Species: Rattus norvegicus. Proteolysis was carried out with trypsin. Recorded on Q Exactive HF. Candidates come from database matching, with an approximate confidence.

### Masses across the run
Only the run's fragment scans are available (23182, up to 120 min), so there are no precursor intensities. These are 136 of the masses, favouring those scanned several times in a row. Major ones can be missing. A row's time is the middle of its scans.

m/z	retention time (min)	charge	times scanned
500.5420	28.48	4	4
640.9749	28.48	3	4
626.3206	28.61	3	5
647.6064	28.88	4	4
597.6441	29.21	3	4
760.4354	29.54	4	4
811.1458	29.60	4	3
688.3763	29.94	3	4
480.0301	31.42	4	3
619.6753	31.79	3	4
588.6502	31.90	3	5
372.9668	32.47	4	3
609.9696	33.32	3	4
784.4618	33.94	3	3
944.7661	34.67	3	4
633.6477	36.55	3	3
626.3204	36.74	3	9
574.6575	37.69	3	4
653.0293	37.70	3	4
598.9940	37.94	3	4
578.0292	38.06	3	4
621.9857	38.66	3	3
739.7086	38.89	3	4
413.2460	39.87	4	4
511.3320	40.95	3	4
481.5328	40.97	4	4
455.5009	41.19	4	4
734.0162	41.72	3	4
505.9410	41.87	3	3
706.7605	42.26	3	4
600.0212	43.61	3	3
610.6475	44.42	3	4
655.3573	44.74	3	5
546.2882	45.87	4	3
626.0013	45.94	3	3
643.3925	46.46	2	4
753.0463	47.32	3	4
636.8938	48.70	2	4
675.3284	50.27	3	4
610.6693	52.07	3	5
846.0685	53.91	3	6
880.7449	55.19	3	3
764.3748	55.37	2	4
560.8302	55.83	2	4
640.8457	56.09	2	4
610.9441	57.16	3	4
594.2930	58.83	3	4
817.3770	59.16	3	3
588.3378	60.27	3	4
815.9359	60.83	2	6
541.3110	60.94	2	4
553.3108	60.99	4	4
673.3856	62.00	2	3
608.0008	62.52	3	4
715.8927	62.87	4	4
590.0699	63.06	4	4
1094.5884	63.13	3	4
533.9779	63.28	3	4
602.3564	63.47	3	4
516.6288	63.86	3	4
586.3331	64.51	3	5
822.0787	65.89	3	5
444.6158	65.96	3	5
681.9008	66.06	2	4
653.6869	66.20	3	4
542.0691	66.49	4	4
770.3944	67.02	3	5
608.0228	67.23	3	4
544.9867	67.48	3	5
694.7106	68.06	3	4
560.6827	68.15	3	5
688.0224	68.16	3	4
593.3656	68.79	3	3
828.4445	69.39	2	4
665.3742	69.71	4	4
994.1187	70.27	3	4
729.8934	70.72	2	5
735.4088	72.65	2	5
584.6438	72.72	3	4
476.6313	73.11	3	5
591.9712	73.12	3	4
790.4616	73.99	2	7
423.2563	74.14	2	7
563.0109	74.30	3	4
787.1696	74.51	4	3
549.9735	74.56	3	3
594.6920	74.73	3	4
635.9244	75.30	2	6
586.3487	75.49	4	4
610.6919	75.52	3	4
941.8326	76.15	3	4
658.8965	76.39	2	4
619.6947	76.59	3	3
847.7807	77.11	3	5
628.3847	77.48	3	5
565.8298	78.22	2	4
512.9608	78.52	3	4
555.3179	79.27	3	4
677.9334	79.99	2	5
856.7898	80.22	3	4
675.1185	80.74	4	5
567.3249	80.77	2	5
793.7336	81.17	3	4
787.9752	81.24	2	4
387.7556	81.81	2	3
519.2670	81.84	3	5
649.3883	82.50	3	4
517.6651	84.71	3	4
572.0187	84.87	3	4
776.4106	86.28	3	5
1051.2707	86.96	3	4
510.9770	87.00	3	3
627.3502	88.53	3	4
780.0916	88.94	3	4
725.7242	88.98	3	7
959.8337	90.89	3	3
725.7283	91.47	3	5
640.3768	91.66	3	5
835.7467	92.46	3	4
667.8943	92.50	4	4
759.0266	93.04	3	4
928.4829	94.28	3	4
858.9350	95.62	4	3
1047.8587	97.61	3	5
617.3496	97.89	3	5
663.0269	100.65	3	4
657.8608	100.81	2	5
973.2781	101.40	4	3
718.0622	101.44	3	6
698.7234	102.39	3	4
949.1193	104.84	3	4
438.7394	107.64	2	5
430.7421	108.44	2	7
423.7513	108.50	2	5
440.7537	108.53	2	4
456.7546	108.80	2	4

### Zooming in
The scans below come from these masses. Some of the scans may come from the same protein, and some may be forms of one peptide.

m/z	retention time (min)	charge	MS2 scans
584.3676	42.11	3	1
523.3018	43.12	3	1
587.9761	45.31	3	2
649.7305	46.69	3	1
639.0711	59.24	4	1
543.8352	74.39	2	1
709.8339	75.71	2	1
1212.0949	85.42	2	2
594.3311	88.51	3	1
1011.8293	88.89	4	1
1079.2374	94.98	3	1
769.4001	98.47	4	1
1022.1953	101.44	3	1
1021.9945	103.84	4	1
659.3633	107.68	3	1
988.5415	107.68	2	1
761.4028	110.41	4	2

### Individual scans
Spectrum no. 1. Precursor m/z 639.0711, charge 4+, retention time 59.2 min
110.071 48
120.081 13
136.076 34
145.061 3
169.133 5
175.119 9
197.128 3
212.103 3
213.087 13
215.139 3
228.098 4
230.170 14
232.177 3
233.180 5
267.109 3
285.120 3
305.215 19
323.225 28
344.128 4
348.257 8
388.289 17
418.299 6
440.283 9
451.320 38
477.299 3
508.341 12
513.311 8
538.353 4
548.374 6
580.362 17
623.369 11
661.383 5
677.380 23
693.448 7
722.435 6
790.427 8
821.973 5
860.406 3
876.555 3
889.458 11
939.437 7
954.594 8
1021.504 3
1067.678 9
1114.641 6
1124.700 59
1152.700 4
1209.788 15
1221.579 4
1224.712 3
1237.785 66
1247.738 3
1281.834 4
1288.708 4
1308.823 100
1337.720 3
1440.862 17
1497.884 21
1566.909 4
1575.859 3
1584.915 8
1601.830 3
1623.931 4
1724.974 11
Peaks accounted for: 451.320 [y1 +K[TMTpro]], 538.353 [y2 +S], 418.299 [b1 +[TMTpro]-I], 661.383 [b3 +NE], 790.427 [b4 +E], 136.076 [imm(Y)], 305.215 [intact tag]
Proposed peptide: [TMTpro]-INEELESQYQQSM[Oxidation]DSK[TMTpro], 90%

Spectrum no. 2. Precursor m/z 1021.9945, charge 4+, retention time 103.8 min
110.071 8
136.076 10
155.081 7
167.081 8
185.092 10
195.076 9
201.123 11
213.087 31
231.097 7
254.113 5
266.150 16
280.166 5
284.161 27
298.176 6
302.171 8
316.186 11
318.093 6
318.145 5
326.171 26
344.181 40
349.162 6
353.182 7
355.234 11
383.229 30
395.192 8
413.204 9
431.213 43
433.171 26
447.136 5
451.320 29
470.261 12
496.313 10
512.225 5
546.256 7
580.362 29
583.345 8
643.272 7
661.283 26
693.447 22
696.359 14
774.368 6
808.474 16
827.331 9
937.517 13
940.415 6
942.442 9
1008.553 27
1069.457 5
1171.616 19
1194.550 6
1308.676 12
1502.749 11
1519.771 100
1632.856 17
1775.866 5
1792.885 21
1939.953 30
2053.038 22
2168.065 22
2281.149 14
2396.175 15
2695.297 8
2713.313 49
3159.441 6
Peaks accounted for: 451.320 [y1 +K[TMTpro]], 580.362 [y2 +E], 693.447 [y3 +L], 808.474 [y4 +D], 937.517 [y5 +E], 1008.553 [y6 +A], 1171.616 [y7 +Y], 1308.676 [y8 +H], 1519.771 [y10 +PN], 1632.856 [y11 +I], 1792.885 [y12 +C[Carbamidomethyl]], 1939.953 [y13 +F], 2053.038 [y14 +L], 2168.065 [y15 +D], 2281.149 [y16 +L], 2396.175 [y17 +D], 2713.313 [y20 +PGY], 3159.441 [y24], 231.097 [b2 +[Acetyl]-ST], 344.181 [b3 +L], 431.213 [b4 +S], 1502.749 [y10-NH3], 1775.866 [y12-NH3], 2695.297 [y20-H2O], 213.087 [b2-H2O], 326.171 [b3-H2O], 413.204 [b4-H2O], 696.359 [b7-H2O], 316.186 [a3], 155.081 [int PG], 167.081 [int SP-H2O], 185.092 [int SP], 201.123 [int LS], 266.150 [int PSV-H2O], 280.166 [int LSP-H2O], 284.161 [int PSV], 298.176 [int LSP], 302.171 [int TLS], 318.093 [int SDD], 318.145 [int PGY], 349.162 [int PNH], 383.229 [int PSVV], 433.171 [int PGYD], 447.136 [int SDDE], 496.313 [int PSVVI], 512.225 [int PNHY], 546.256 [int PGYDL], 583.345 [int PSVVIS], 661.283 [int PGYDLD], 110.071 [imm(H)], 136.076 [imm(Y)]
Proposed peptide: [Acetyl]-STLSPSVVISDDEPGYDLDLFC[Carbamidomethyl]IPNHYAEDLEK[TMTpro], 99%

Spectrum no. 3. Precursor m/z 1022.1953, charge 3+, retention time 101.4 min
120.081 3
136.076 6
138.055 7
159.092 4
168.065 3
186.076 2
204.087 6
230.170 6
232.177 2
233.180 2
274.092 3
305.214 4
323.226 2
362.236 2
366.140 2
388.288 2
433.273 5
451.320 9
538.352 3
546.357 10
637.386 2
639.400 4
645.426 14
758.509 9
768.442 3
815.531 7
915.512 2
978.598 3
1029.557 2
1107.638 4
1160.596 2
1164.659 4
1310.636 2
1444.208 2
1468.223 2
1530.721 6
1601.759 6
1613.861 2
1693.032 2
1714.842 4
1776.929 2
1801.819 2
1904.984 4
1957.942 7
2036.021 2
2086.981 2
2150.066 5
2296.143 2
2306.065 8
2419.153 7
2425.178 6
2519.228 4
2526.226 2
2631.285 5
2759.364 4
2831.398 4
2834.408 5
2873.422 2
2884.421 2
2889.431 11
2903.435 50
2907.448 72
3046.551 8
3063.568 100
Peaks accounted for: none
Proposed peptide: not identified

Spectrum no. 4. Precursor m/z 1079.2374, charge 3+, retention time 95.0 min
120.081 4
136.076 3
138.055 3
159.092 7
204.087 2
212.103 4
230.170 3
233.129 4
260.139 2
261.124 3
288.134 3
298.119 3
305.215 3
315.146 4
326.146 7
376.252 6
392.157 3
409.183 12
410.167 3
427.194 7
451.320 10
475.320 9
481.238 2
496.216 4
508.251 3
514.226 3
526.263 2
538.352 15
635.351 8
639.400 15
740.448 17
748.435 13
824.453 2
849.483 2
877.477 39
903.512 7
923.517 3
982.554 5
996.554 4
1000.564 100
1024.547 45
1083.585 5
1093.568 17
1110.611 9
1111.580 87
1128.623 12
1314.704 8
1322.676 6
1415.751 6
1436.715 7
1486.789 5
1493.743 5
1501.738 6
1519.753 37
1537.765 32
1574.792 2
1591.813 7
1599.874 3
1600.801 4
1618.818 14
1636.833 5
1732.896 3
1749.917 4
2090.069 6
Peaks accounted for: 451.320 [y1 +K[TMTpro]], 538.352 [y2 +S], 639.400 [y3 +T], 740.448 [y4 +T], 903.512 [y5 +Y], 1000.564 [y6 +P], 1128.623 [y7 +Q], 1314.704 [y8 +W], 1415.751 [y9 +T], 1486.789 [y10 +A], 1599.874 [y11 +L], 376.252 [b1 +[TMTpro]-A], 475.320 [b2 +V], 635.351 [b3 +C[Carbamidomethyl]], 748.435 [b4 +L], 877.477 [b5 +E], 1024.547 [b6 +F], 1111.580 [b7 +S], 1322.676 [b9 +PN], 1436.715 [b10 +N], 1537.765 [b11 +T], 1636.833 [b12 +V], 1749.917 [b13 +L], 982.554 [y6-H2O], 1110.611 [y7-H2O], 1093.568 [b7-H2O], 1519.753 [b11-H2O], 1618.818 [b12-H2O], 1732.896 [b13-NH3], 2090.069 [b16-H2O], 849.483 [a5], 996.554 [a6], 1083.585 [a7], 212.103 [int PN], 233.129 [int PY-CO], 260.139 [int TW-CO], 261.124 [int PY], 288.134 [int TW], 315.146 [int WQ], 326.146 [int PNN], 427.194 [int PNNT], 526.263 [int PNNTV], 120.081 [imm(F)], 136.076 [imm(Y)], 159.092 [imm(W)], 305.215 [intact tag]
Proposed peptide: [TMTpro]-AVC[Carbamidomethyl]LEFSPNNTVLATWQPYTTSK[TMTpro], 99%

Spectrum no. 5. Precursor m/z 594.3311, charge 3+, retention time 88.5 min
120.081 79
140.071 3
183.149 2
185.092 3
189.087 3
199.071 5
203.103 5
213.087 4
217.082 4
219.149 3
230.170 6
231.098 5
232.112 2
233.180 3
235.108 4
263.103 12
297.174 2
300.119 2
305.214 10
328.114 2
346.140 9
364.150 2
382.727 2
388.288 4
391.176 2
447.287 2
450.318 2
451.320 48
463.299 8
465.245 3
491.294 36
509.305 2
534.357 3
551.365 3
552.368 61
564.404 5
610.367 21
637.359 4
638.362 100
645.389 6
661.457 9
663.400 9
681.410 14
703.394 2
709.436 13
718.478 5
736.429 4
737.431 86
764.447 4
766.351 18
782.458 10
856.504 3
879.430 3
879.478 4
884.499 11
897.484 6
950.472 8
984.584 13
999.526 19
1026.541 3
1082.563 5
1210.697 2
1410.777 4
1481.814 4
Peaks accounted for: 451.320 [y1 +K[TMTpro]], 552.368 [y2 +T], 681.410 [y3 +E], 782.458 [y4 +T], 897.484 [y5 +D], 491.294 [b1 +[TMTpro]-W], 638.362 [b2 +F], 737.431 [b3 +V], 884.499 [b4 +F], 999.526 [b5 +D], 534.357 [y2-H2O], 663.400 [y3-H2O], 764.447 [y4-H2O], 382.727 [y4-H2O^2+], 879.478 [y5-H2O], 1026.541 [y6-H2O], 1082.563 [b6-H2O], 463.299 [a1], 610.367 [a2], 709.436 [a3], 856.504 [a4], 189.087 [int DT-CO], 199.071 [int DT-H2O], 203.103 [int TE-CO], 213.087 [int TE-H2O], 217.082 [int DT], 231.098 [int TE], 235.108 [int FD-CO], 263.103 [int FD], 346.140 [int FDT-H2O], 364.150 [int FDT], 120.081 [imm(F)], 305.214 [intact tag]
Proposed peptide: [TMTpro]-WFVFDTETK[TMTpro], 99%
Probably co-isolated: [TMTpro]-C[Carbamidomethyl]WDIALGPLK[TMTpro]/3 at m/z 594.35, with 564.404 [y2], 661.457 [y3], 718.478 [y4], 766.351 [b3], 879.430 [b4], 950.472 [b5]

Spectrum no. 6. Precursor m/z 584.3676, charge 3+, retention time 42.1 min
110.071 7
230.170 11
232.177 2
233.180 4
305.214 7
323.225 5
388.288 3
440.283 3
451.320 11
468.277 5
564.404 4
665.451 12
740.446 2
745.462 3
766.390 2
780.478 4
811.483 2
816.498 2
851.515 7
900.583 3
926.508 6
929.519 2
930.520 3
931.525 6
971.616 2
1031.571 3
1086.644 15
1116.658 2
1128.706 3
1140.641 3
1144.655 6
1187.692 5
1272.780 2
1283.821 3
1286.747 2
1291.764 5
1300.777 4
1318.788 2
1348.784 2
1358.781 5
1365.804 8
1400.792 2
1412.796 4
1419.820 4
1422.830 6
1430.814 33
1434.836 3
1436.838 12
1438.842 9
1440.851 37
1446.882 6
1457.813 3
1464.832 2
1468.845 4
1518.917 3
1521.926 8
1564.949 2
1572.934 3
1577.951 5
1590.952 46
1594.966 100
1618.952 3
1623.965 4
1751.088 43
Peaks accounted for: 451.320 [y1 +K[TMTpro]], 564.404 [y2 +L], 665.451 [y3 +T], 780.478 [y4 +D], 851.515 [y5 +A], 1283.821 [y6 +K[TMTpro]], 468.277 [b1 +[TMTpro]-Y], 900.583 [b2 +K[TMTpro]], 971.616 [b3 +A], 1086.644 [b4 +D], 1187.692 [b5 +T], 1300.777 [b6 +L], 440.283 [a1], 1272.780 [a6], 1751.088 [precursor], 305.214 [intact tag]
Proposed peptide: [TMTpro]-YK[TMTpro]ADTLK[TMTpro], 90%

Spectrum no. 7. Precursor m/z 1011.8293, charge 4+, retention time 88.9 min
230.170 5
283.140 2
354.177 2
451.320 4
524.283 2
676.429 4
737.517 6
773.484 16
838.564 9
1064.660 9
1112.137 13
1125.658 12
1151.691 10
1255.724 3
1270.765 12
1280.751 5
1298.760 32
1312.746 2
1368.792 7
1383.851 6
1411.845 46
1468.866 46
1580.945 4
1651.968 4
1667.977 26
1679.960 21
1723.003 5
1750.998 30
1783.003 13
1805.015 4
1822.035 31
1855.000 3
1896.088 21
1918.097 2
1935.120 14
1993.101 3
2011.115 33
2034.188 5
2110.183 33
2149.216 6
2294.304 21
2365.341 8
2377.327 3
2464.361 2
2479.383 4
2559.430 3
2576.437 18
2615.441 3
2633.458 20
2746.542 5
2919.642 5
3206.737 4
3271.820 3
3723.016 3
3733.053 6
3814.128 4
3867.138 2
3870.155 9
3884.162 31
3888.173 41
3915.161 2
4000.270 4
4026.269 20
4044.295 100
Peaks accounted for: 451.320 [y1 +K[TMTpro]], 676.429 [y4 +PGA], 773.484 [y5 +P], 1125.658 [y9], 1368.792 [y11 +SR], 1580.945 [y13 +LV], 1667.977 [y14 +S], 1783.003 [y15 +D], 1896.088 [y16 +L], 2011.115 [y17 +D], 2110.183 [y18 +V], 1112.137 [y19^2+ +L], 2294.304 [y20 +A], 2365.341 [y21 +A], 2479.383 [y22 +N], 2576.437 [y23 +P], 2633.458 [y24 +G], 2746.542 [y25 +L], 3206.737 [y29], 737.517 [b1 +[TMTpro]-K[TMTpro]], 838.564 [b2 +T], 1064.660 [b4 +PE], 1151.691 [b5 +S], 1298.760 [b6 +F], 1411.845 [b7 +L], 1468.866 [b8 +G], 1679.960 [b10 +PN], 1750.998 [b11 +A], 1822.035 [b12 +A], 1935.120 [b13 +L], 2034.188 [b14 +V], 2149.216 [b15 +D], 2377.327 [b17 +LD], 2464.361 [b18 +S], 2919.642 [b22], 3271.820 [b26], 1993.101 [y17-H2O], 2615.441 [y24-H2O], 1280.751 [b6-H2O], 1805.015 [b12-NH3], 1918.097 [b13-NH3], 2559.430 [b19-H2O], 1270.765 [a6], 1383.851 [a7], 1651.968 [a10], 1723.003 [a11], 4044.295 [precursor], 283.140 [int PNA], 354.177 [int PNAA]
Proposed peptide: [TMTpro]-K[TMTpro]TPESFLGPNAALVDLDSLVSRPGPTPPGAK[TMTpro], 99%

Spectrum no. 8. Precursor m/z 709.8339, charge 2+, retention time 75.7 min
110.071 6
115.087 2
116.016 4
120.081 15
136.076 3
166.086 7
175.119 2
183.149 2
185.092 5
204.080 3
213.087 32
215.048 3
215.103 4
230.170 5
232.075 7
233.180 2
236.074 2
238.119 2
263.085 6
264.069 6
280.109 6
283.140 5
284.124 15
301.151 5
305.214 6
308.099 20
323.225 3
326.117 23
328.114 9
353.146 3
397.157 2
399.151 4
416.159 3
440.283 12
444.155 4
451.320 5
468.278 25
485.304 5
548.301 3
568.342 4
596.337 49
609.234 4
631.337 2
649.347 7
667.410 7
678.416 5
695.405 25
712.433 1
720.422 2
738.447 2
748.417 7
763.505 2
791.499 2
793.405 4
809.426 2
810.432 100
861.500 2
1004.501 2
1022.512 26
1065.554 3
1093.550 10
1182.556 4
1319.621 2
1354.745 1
Peaks accounted for: 166.086 [y1 +F], 326.117 [y2 +C[Carbamidomethyl]], 397.157 [y3 +A], 609.234 [y5 +PD], 468.278 [b1 +[TMTpro]-Y], 596.337 [b2 +Q], 695.405 [b3 +V], 810.432 [b4 +D], 1022.512 [b6 +PD], 1093.550 [b7 +A], 793.405 [b4-NH3], 1004.501 [b6-H2O], 440.283 [a1], 568.342 [a2], 667.410 [a3], 1065.554 [a7], 185.092 [int DP-CO], 204.080 [int AC[Carbamidomethyl]-CO], 213.087 [int DP], 215.103 [int VD], 232.075 [int AC[Carbamidomethyl]], 284.124 [int PDA], 328.114 [int DPD], 399.151 [int DPDA], 444.155 [int PDAC[Carbamidomethyl]], 120.081 [imm(F)], 136.076 [imm(Y)], 305.214 [intact tag]
Proposed peptide: [TMTpro]-YQVDPDAC[Carbamidomethyl]F, 99%

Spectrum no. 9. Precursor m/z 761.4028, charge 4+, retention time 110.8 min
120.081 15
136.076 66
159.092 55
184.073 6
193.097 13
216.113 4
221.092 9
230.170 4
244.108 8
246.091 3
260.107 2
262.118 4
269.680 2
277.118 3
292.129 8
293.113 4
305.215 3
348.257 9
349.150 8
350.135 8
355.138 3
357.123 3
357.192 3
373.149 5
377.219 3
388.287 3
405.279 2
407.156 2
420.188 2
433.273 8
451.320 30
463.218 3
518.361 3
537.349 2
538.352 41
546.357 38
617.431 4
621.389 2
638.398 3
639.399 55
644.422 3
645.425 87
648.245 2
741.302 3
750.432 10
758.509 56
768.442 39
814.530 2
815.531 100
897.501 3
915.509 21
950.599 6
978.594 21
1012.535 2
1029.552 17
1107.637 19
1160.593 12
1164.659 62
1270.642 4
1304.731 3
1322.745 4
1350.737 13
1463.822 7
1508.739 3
Peaks accounted for: 451.320 [y1 +K[TMTpro]], 538.352 [y2 +S], 269.680 [y2^2+], 639.399 [y3 +T], 768.442 [y4 +E], 915.509 [y5 +F], 1029.552 [y6 +N], 1160.593 [y7 +M], 1508.739 [y10 +GYQ], 433.273 [b2 +[TMTpro]-GA], 546.357 [b3 +L], 645.425 [b4 +V], 758.509 [b5 +L], 815.531 [b6 +G], 978.594 [b7 +Y], 1107.637 [b8 +E], 1164.659 [b9 +G], 1350.737 [b10 +W], 1463.822 [b11 +L], 621.389 [y3-H2O], 750.432 [y4-H2O], 897.501 [y5-H2O], 1012.535 [y6-NH3], 1270.642 [y8-H2O], 405.279 [a2], 518.361 [a3], 617.431 [a4], 950.599 [a7], 1322.745 [a10], 193.097 [int GY-CO], 216.113 [int GW-CO], 221.092 [int GY], 244.108 [int GW], 246.091 [int MN], 260.107 [int QM], 262.118 [int NF], 277.118 [int FE], 292.129 [int YQ], 293.113 [int YE], 349.150 [int GYQ], 350.135 [int GYE], 355.138 [int EGW-H2O], 357.192 [int GWL], 373.149 [int EGW], 407.156 [int GYEG], 420.188 [int AGYQ], 463.218 [int LGYE], 120.081 [imm(F)], 136.076 [imm(Y)], 159.092 [imm(W)], 305.215 [intact tag]
Proposed peptide: [TMTpro]-GALVLGYEGWLAGYQMNFETSK[TMTpro], 99%

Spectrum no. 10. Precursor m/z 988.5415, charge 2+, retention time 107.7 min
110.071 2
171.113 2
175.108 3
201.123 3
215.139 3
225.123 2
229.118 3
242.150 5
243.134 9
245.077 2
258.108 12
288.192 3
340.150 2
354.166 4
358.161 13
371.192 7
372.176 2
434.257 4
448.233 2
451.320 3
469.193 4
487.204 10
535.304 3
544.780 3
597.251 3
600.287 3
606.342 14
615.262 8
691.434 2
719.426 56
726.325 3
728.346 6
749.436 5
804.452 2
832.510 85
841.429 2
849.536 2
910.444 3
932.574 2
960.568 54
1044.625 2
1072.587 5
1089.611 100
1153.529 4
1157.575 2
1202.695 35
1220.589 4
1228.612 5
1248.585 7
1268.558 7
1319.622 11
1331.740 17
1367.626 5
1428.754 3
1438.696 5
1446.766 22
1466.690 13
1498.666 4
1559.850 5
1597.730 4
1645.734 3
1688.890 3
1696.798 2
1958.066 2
Peaks accounted for: 175.108 [y2 +GV], 288.192 [y3 +L], 434.257 [b1 +[TMTpro]-E], 535.304 [b2 +T], 606.342 [b3 +A], 719.426 [b4 +L], 832.510 [b5 +L], 960.568 [b6 +Q], 1089.611 [b7 +E], 1202.695 [b8 +L], 1331.740 [b9 +E], 1446.766 [b10 +D], 1559.850 [b11 +L], 1688.890 [b12 +E], 1072.587 [b7-NH3], 1428.754 [b10-H2O], 691.434 [a4], 932.574 [a6], 171.113 [int LG], 201.123 [int DL-CO], 215.139 [int EL-CO], 225.123 [int EL-H2O], 229.118 [int DL], 242.150 [int LQ], 243.134 [int EL], 245.077 [int ED], 258.108 [int QE], 340.150 [int LED-H2O], 354.166 [int ELE-H2O], 358.161 [int LED], 371.192 [int LQE], 372.176 [int ELE], 487.204 [int ELED]
Proposed peptide: [TMTpro]-ETALLQELEDLELGV, 99%

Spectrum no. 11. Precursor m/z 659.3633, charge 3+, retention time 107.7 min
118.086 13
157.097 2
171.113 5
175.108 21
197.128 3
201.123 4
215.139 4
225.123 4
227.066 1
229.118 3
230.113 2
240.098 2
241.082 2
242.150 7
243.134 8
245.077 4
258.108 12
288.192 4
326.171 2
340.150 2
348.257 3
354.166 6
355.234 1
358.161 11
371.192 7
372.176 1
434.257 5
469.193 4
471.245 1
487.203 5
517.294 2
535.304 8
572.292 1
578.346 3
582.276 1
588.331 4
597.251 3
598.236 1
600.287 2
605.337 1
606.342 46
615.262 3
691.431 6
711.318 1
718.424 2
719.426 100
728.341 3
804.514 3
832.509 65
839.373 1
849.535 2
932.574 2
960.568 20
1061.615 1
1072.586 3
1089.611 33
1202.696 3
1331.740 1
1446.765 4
Same neutral mass as scan 10, in a different charge state and at about the same time. The peaks in common include that scan's b5, b6, b7, b8, b9, b10, y2 and y3.
Peaks accounted for: 118.086 [y1 +V], 175.108 [y2 +G], 288.192 [y3 +L], 434.257 [b1 +[TMTpro]-E], 535.304 [b2 +T], 606.342 [b3 +A], 719.426 [b4 +L], 832.509 [b5 +L], 960.568 [b6 +Q], 1089.611 [b7 +E], 1202.696 [b8 +L], 1331.740 [b9 +E], 1446.765 [b10 +D], 157.097 [y2-H2O], 517.294 [b2-H2O], 588.331 [b3-H2O], 1072.586 [b7-NH3], 578.346 [a3], 691.431 [a4], 804.514 [a5], 932.574 [a6], 1061.615 [a7], 171.113 [int LG], 201.123 [int DL-CO], 215.139 [int EL-CO], 225.123 [int EL-H2O], 227.066 [int ED-H2O], 229.118 [int DL], 230.113 [int QE-CO], 240.098 [int QE-H2O], 242.150 [int LQ], 243.134 [int EL], 245.077 [int ED], 258.108 [int QE], 340.150 [int LED-H2O], 354.166 [int ELE-H2O], 355.234 [int LLQ], 358.161 [int LED], 371.192 [int LQE], 372.176 [int ELE], 471.245 [int LEDL], 487.203 [int ELED]
Proposed peptide: [TMTpro]-ETALLQELEDLELGV, 99%

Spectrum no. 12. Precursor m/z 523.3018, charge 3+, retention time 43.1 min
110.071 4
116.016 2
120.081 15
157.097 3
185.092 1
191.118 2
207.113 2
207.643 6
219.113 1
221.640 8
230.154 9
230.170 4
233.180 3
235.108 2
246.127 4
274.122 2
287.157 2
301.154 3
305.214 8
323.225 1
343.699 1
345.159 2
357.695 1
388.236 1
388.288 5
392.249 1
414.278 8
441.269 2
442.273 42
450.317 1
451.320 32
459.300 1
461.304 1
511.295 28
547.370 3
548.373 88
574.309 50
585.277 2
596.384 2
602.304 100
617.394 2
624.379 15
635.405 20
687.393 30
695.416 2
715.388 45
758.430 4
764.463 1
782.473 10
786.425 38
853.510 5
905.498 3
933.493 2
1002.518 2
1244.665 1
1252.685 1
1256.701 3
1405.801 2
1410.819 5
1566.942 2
Peaks accounted for: 451.320 [y1 +K[TMTpro]], 548.373 [y2 +P], 635.405 [y3 +S], 782.473 [y4 +F], 853.510 [y5 +A], 442.273 [b1 +[TMTpro]-H], 221.640 [b1^2+], 602.304 [b2 +C[Carbamidomethyl]], 715.388 [b3 +L], 786.425 [b4 +A], 933.493 [b5 +F], 617.394 [y3-H2O], 764.463 [y4-H2O], 1002.518 [b6-H2O], 414.278 [a1], 574.309 [a2], 687.393 [a3], 758.430 [a4], 905.498 [a5], 157.097 [int SP-CO], 185.092 [int SP], 191.118 [int AF-CO], 207.113 [int FS-CO], 219.113 [int AF], 235.108 [int FS], 246.127 [int C[Carbamidomethyl]L-CO], 274.122 [int C[Carbamidomethyl]L], 345.159 [int C[Carbamidomethyl]LA], 110.071 [imm(H)], 120.081 [imm(F)], 305.214 [intact tag]
Proposed peptide: [TMTpro]-HC[Carbamidomethyl]LAFSPK[TMTpro], 99%

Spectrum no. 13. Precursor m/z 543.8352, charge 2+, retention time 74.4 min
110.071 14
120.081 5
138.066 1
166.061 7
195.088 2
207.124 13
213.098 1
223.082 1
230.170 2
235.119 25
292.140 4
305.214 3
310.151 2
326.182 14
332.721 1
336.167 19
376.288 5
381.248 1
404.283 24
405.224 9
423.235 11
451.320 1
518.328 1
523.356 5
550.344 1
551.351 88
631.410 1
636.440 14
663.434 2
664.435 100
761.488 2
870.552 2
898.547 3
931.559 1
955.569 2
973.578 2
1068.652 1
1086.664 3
Peaks accounted for: 326.182 [y3 +HGL], 423.235 [y4 +P], 404.283 [b1 +[TMTpro]-V], 551.351 [b2 +F], 664.435 [b3 +I], 761.488 [b4 +P], 898.547 [b5 +H], 955.569 [b6 +G], 405.224 [y4-H2O], 376.288 [a1], 523.356 [a2], 636.440 [a3], 870.552 [a5], 1086.664 [precursor], 195.088 [int HG], 207.124 [int PH-CO], 235.119 [int PH], 292.140 [int PHG], 110.071 [imm(H)], 120.081 [imm(F)], 305.214 [intact tag]
Proposed peptide: [TMTpro]-VFIPHGL, 99%

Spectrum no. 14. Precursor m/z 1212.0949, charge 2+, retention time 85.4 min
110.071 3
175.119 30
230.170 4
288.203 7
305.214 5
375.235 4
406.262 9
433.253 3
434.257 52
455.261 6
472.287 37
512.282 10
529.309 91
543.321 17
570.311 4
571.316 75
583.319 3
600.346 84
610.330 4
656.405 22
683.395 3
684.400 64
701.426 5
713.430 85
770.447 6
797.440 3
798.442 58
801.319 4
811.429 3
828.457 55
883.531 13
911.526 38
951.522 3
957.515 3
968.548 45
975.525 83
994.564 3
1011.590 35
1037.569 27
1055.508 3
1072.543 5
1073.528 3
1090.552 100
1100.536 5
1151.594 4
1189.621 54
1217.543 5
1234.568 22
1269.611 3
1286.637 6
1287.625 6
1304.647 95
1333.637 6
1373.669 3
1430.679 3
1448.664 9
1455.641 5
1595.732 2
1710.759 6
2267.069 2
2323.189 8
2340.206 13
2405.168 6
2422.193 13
Peaks accounted for: 175.119 [y1 +R], 288.203 [y2 +I], 375.235 [y3 +S], 472.287 [y4 +P], 529.309 [y5 +G], 600.346 [y6 +A], 713.430 [y7 +I], 828.457 [y8 +D], 975.525 [y9 +F], 1090.552 [y10 +D], 1189.621 [y11 +V], 1304.647 [y12 +D], 1455.641 [y13 +C[Trioxidation]], 434.257 [b1 +[TMTpro]-E], 571.316 [b2 +H], 684.400 [b3 +I], 798.442 [b4 +N], 911.526 [b5 +L], 968.548 [b6 +G], 1234.568 [b8 +C[Trioxidation]D], 1333.637 [b9 +V], 1448.664 [b10 +D], 1595.732 [b11 +F], 1710.759 [b12 +D], 455.261 [y4-NH3], 512.282 [y5-NH3], 583.319 [y6-NH3], 811.429 [y8-NH3], 957.515 [y9-H2O], 1072.543 [y10-H2O], 1073.528 [y10-NH3], 1286.637 [y12-H2O], 1287.625 [y12-NH3], 951.522 [b6-NH3], 1217.543 [b8-NH3], 406.262 [a1], 543.321 [a2], 656.405 [a3], 770.447 [a4], 883.531 [a5], 110.071 [imm(H)], 305.214 [intact tag]
Proposed peptide: [TMTpro]-EHINLGC[Trioxidation]DVDFDIAGPSIR, 90%

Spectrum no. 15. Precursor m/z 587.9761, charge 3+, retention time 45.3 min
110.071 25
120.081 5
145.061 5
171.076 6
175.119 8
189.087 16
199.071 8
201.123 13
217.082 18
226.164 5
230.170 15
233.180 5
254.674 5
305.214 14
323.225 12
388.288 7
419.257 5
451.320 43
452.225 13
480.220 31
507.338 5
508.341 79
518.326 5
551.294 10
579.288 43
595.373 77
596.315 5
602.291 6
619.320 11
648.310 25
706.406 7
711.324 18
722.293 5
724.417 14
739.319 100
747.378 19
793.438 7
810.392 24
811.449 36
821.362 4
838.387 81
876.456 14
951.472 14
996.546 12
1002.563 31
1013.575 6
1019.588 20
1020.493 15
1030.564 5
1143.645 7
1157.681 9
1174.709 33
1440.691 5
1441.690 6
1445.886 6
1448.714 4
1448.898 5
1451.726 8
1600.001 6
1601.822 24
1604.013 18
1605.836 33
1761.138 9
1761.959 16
Peaks accounted for: 451.320 [y1 +K[TMTpro]], 226.164 [y1^2+], 508.341 [y2 +G], 254.674 [y2^2+], 595.373 [y3 +S], 724.417 [y4 +E], 811.449 [y5 +S], 480.220 [b4], 579.288 [b5 +V], 739.319 [b6 +C[Carbamidomethyl]], 838.387 [b7 +V], 951.472 [b8 +I], 706.406 [y4-H2O], 793.438 [y5-H2O], 722.293 [b6-NH3], 821.362 [b7-NH3], 1020.493 [b9-H2O], 201.123 [a2], 452.225 [a4], 551.294 [a5], 711.324 [a6], 810.392 [a7], 145.061 [int SG], 189.087 [int SE-CO], 199.071 [int SE-H2O], 217.082 [int SE], 110.071 [imm(H)], 305.214 [intact tag]
Proposed peptide: DLNHVC[Carbamidomethyl]VISESGK[TMTpro], 99%

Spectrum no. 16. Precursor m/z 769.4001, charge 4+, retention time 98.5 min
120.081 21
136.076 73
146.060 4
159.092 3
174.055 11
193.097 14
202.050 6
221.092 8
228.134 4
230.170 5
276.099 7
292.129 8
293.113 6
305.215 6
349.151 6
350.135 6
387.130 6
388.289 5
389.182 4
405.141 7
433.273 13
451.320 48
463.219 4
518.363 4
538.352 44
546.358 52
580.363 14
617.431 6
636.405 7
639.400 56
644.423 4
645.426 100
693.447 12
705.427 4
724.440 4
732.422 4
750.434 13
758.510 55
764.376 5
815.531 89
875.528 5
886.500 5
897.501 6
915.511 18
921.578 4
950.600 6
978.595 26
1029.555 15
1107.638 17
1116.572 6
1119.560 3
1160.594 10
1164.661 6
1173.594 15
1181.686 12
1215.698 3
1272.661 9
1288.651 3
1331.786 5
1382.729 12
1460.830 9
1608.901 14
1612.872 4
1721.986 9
Relative to scan 9, the neutral mass is about 31.99 Da heavier. Shared peaks include scan 9's b8, b9, y1, y2, y3, y5, y6 and y7. Moved by the same mass: scan 9's b10 to 1382.729.
Peaks accounted for: 451.320 [y1 +K[TMTpro]], 538.352 [y2 +S], 639.400 [y3 +T], 915.511 [y5 +FE], 1029.555 [y6 +N], 1160.594 [y7 +M], 1288.651 [y8 +Q], 433.273 [b2 +[TMTpro]-GA], 546.358 [b3 +L], 645.426 [b4 +V], 758.510 [b5 +L], 815.531 [b6 +G], 978.595 [b7 +Y], 1107.638 [b8 +E], 1164.661 [b9 +G], 1382.729 [b10 +W[Dioxidation]], 750.434 [y4-H2O], 897.501 [y5-H2O], 518.363 [a3], 617.431 [a4], 950.600 [a7], 193.097 [int GY-CO], 221.092 [int GY], 276.099 [int GW[Dioxidation]], 292.129 [int YQ], 293.113 [int YE], 349.151 [int GYQ], 350.135 [int GYE], 387.130 [int EGW[Dioxidation]-H2O], 389.182 [int GW[Dioxidation]L], 405.141 [int EGW[Dioxidation]], 463.219 [int LGYE], 120.081 [imm(F)], 136.076 [imm(Y)], 159.092 [imm(W)], 305.215 [intact tag]
Proposed peptide: [TMTpro]-GALVLGYEGW[Dioxidation]LAGYQMNFETSK[TMTpro], 90%

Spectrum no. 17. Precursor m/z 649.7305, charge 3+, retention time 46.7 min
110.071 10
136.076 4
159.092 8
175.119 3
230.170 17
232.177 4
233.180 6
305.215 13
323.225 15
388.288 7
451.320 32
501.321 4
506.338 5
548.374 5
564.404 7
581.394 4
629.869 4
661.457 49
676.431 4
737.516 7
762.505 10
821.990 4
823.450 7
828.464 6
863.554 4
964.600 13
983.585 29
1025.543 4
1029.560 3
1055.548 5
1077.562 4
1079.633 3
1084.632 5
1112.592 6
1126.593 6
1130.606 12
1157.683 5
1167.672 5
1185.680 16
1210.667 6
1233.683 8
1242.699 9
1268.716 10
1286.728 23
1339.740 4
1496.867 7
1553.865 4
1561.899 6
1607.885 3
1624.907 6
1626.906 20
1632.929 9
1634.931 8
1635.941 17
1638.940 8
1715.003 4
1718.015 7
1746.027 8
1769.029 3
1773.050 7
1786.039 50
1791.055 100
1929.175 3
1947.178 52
Peaks accounted for: 451.320 [y1 +K[TMTpro]], 564.404 [y2 +L], 661.457 [y3 +P], 762.505 [y4 +T], 863.554 [y5 +T], 964.600 [y6 +T], 1079.633 [y7 +D], 1210.667 [y8 +M], 737.516 [b1 +[TMTpro]-K[TMTpro]], 983.585 [b3 +MD], 1084.632 [b4 +T], 1185.680 [b5 +T], 1286.728 [b6 +T], 1496.867 [b8 +PL], 1167.672 [b5-H2O], 1268.716 [b6-H2O], 1157.683 [a5], 1947.178 [precursor], 305.215 [intact tag]
Proposed peptide: [TMTpro]-K[TMTpro]MDTTTPLK[TMTpro], 99%

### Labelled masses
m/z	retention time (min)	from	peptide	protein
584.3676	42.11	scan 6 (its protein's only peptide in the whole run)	[TMTpro]-YK[TMTpro]ADTLK[TMTpro]	Eif2b1 (rests on one peptide)
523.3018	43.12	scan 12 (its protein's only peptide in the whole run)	[TMTpro]-HC[Carbamidomethyl]LAFSPK[TMTpro]	Shisa4 (rests on one peptide)
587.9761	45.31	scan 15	DLNHVC[Carbamidomethyl]VISESGK[TMTpro]	Hprt1
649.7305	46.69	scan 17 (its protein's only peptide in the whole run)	[TMTpro]-K[TMTpro]MDTTTPLK[TMTpro]	Nelfa (rests on one peptide)
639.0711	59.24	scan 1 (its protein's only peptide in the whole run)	[TMTpro]-INEELESQYQQSM[Oxidation]DSK[TMTpro]	C1h11orf58 (rests on one peptide)
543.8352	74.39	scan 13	[TMTpro]-VFIPHGL	Hprt1
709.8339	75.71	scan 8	[TMTpro]-YQVDPDAC[Carbamidomethyl]F	Vdac1
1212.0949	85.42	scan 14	[TMTpro]-EHINLGC[Trioxidation]DVDFDIAGPSIR	Vdac1
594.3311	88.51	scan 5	[TMTpro]-WFVFDTETK[TMTpro]	Eml1
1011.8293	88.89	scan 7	[TMTpro]-K[TMTpro]TPESFLGPNAALVDLDSLVSRPGPTPPGAK[TMTpro]	Epn1
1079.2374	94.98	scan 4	[TMTpro]-AVC[Carbamidomethyl]LEFSPNNTVLATWQPYTTSK[TMTpro]	Eif2a
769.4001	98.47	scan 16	[TMTpro]-GALVLGYEGW[Dioxidation]LAGYQMNFETSK[TMTpro]	Vdac1
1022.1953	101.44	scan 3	not assigned	-
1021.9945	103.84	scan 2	[Acetyl]-STLSPSVVISDDEPGYDLDLFC[Carbamidomethyl]IPNHYAEDLEK[TMTpro]	Hprt1
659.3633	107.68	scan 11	[TMTpro]-ETALLQELEDLELGV	Eif2a
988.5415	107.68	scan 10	[TMTpro]-ETALLQELEDLELGV	Eif2a
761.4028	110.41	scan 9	[TMTpro]-GALVLGYEGWLAGYQMNFETSK[TMTpro]	Vdac1

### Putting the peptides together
- Scans 2, 13 and 15: 3 peptides of Hypoxanthine-guanine phosphoribosyltransferase (Hprt1, P27605). These scans cover residues 2-41 and 201-213 of its 218 residues.
- Scans 4, 10 and 11: 2 peptides of Eukaryotic translation initiation factor 2A (Eif2a, A0A8I6GH40). These scans cover residues 86-108 and 614-628 of its 628 residues.
- Scans 8, 9, 14 and 16: 3 peptides of Non-selective voltage-gated ion channel VDAC1 (Vdac1, Q9Z2L0). These scans cover residues 121-161 and 225-233 of its 283 residues.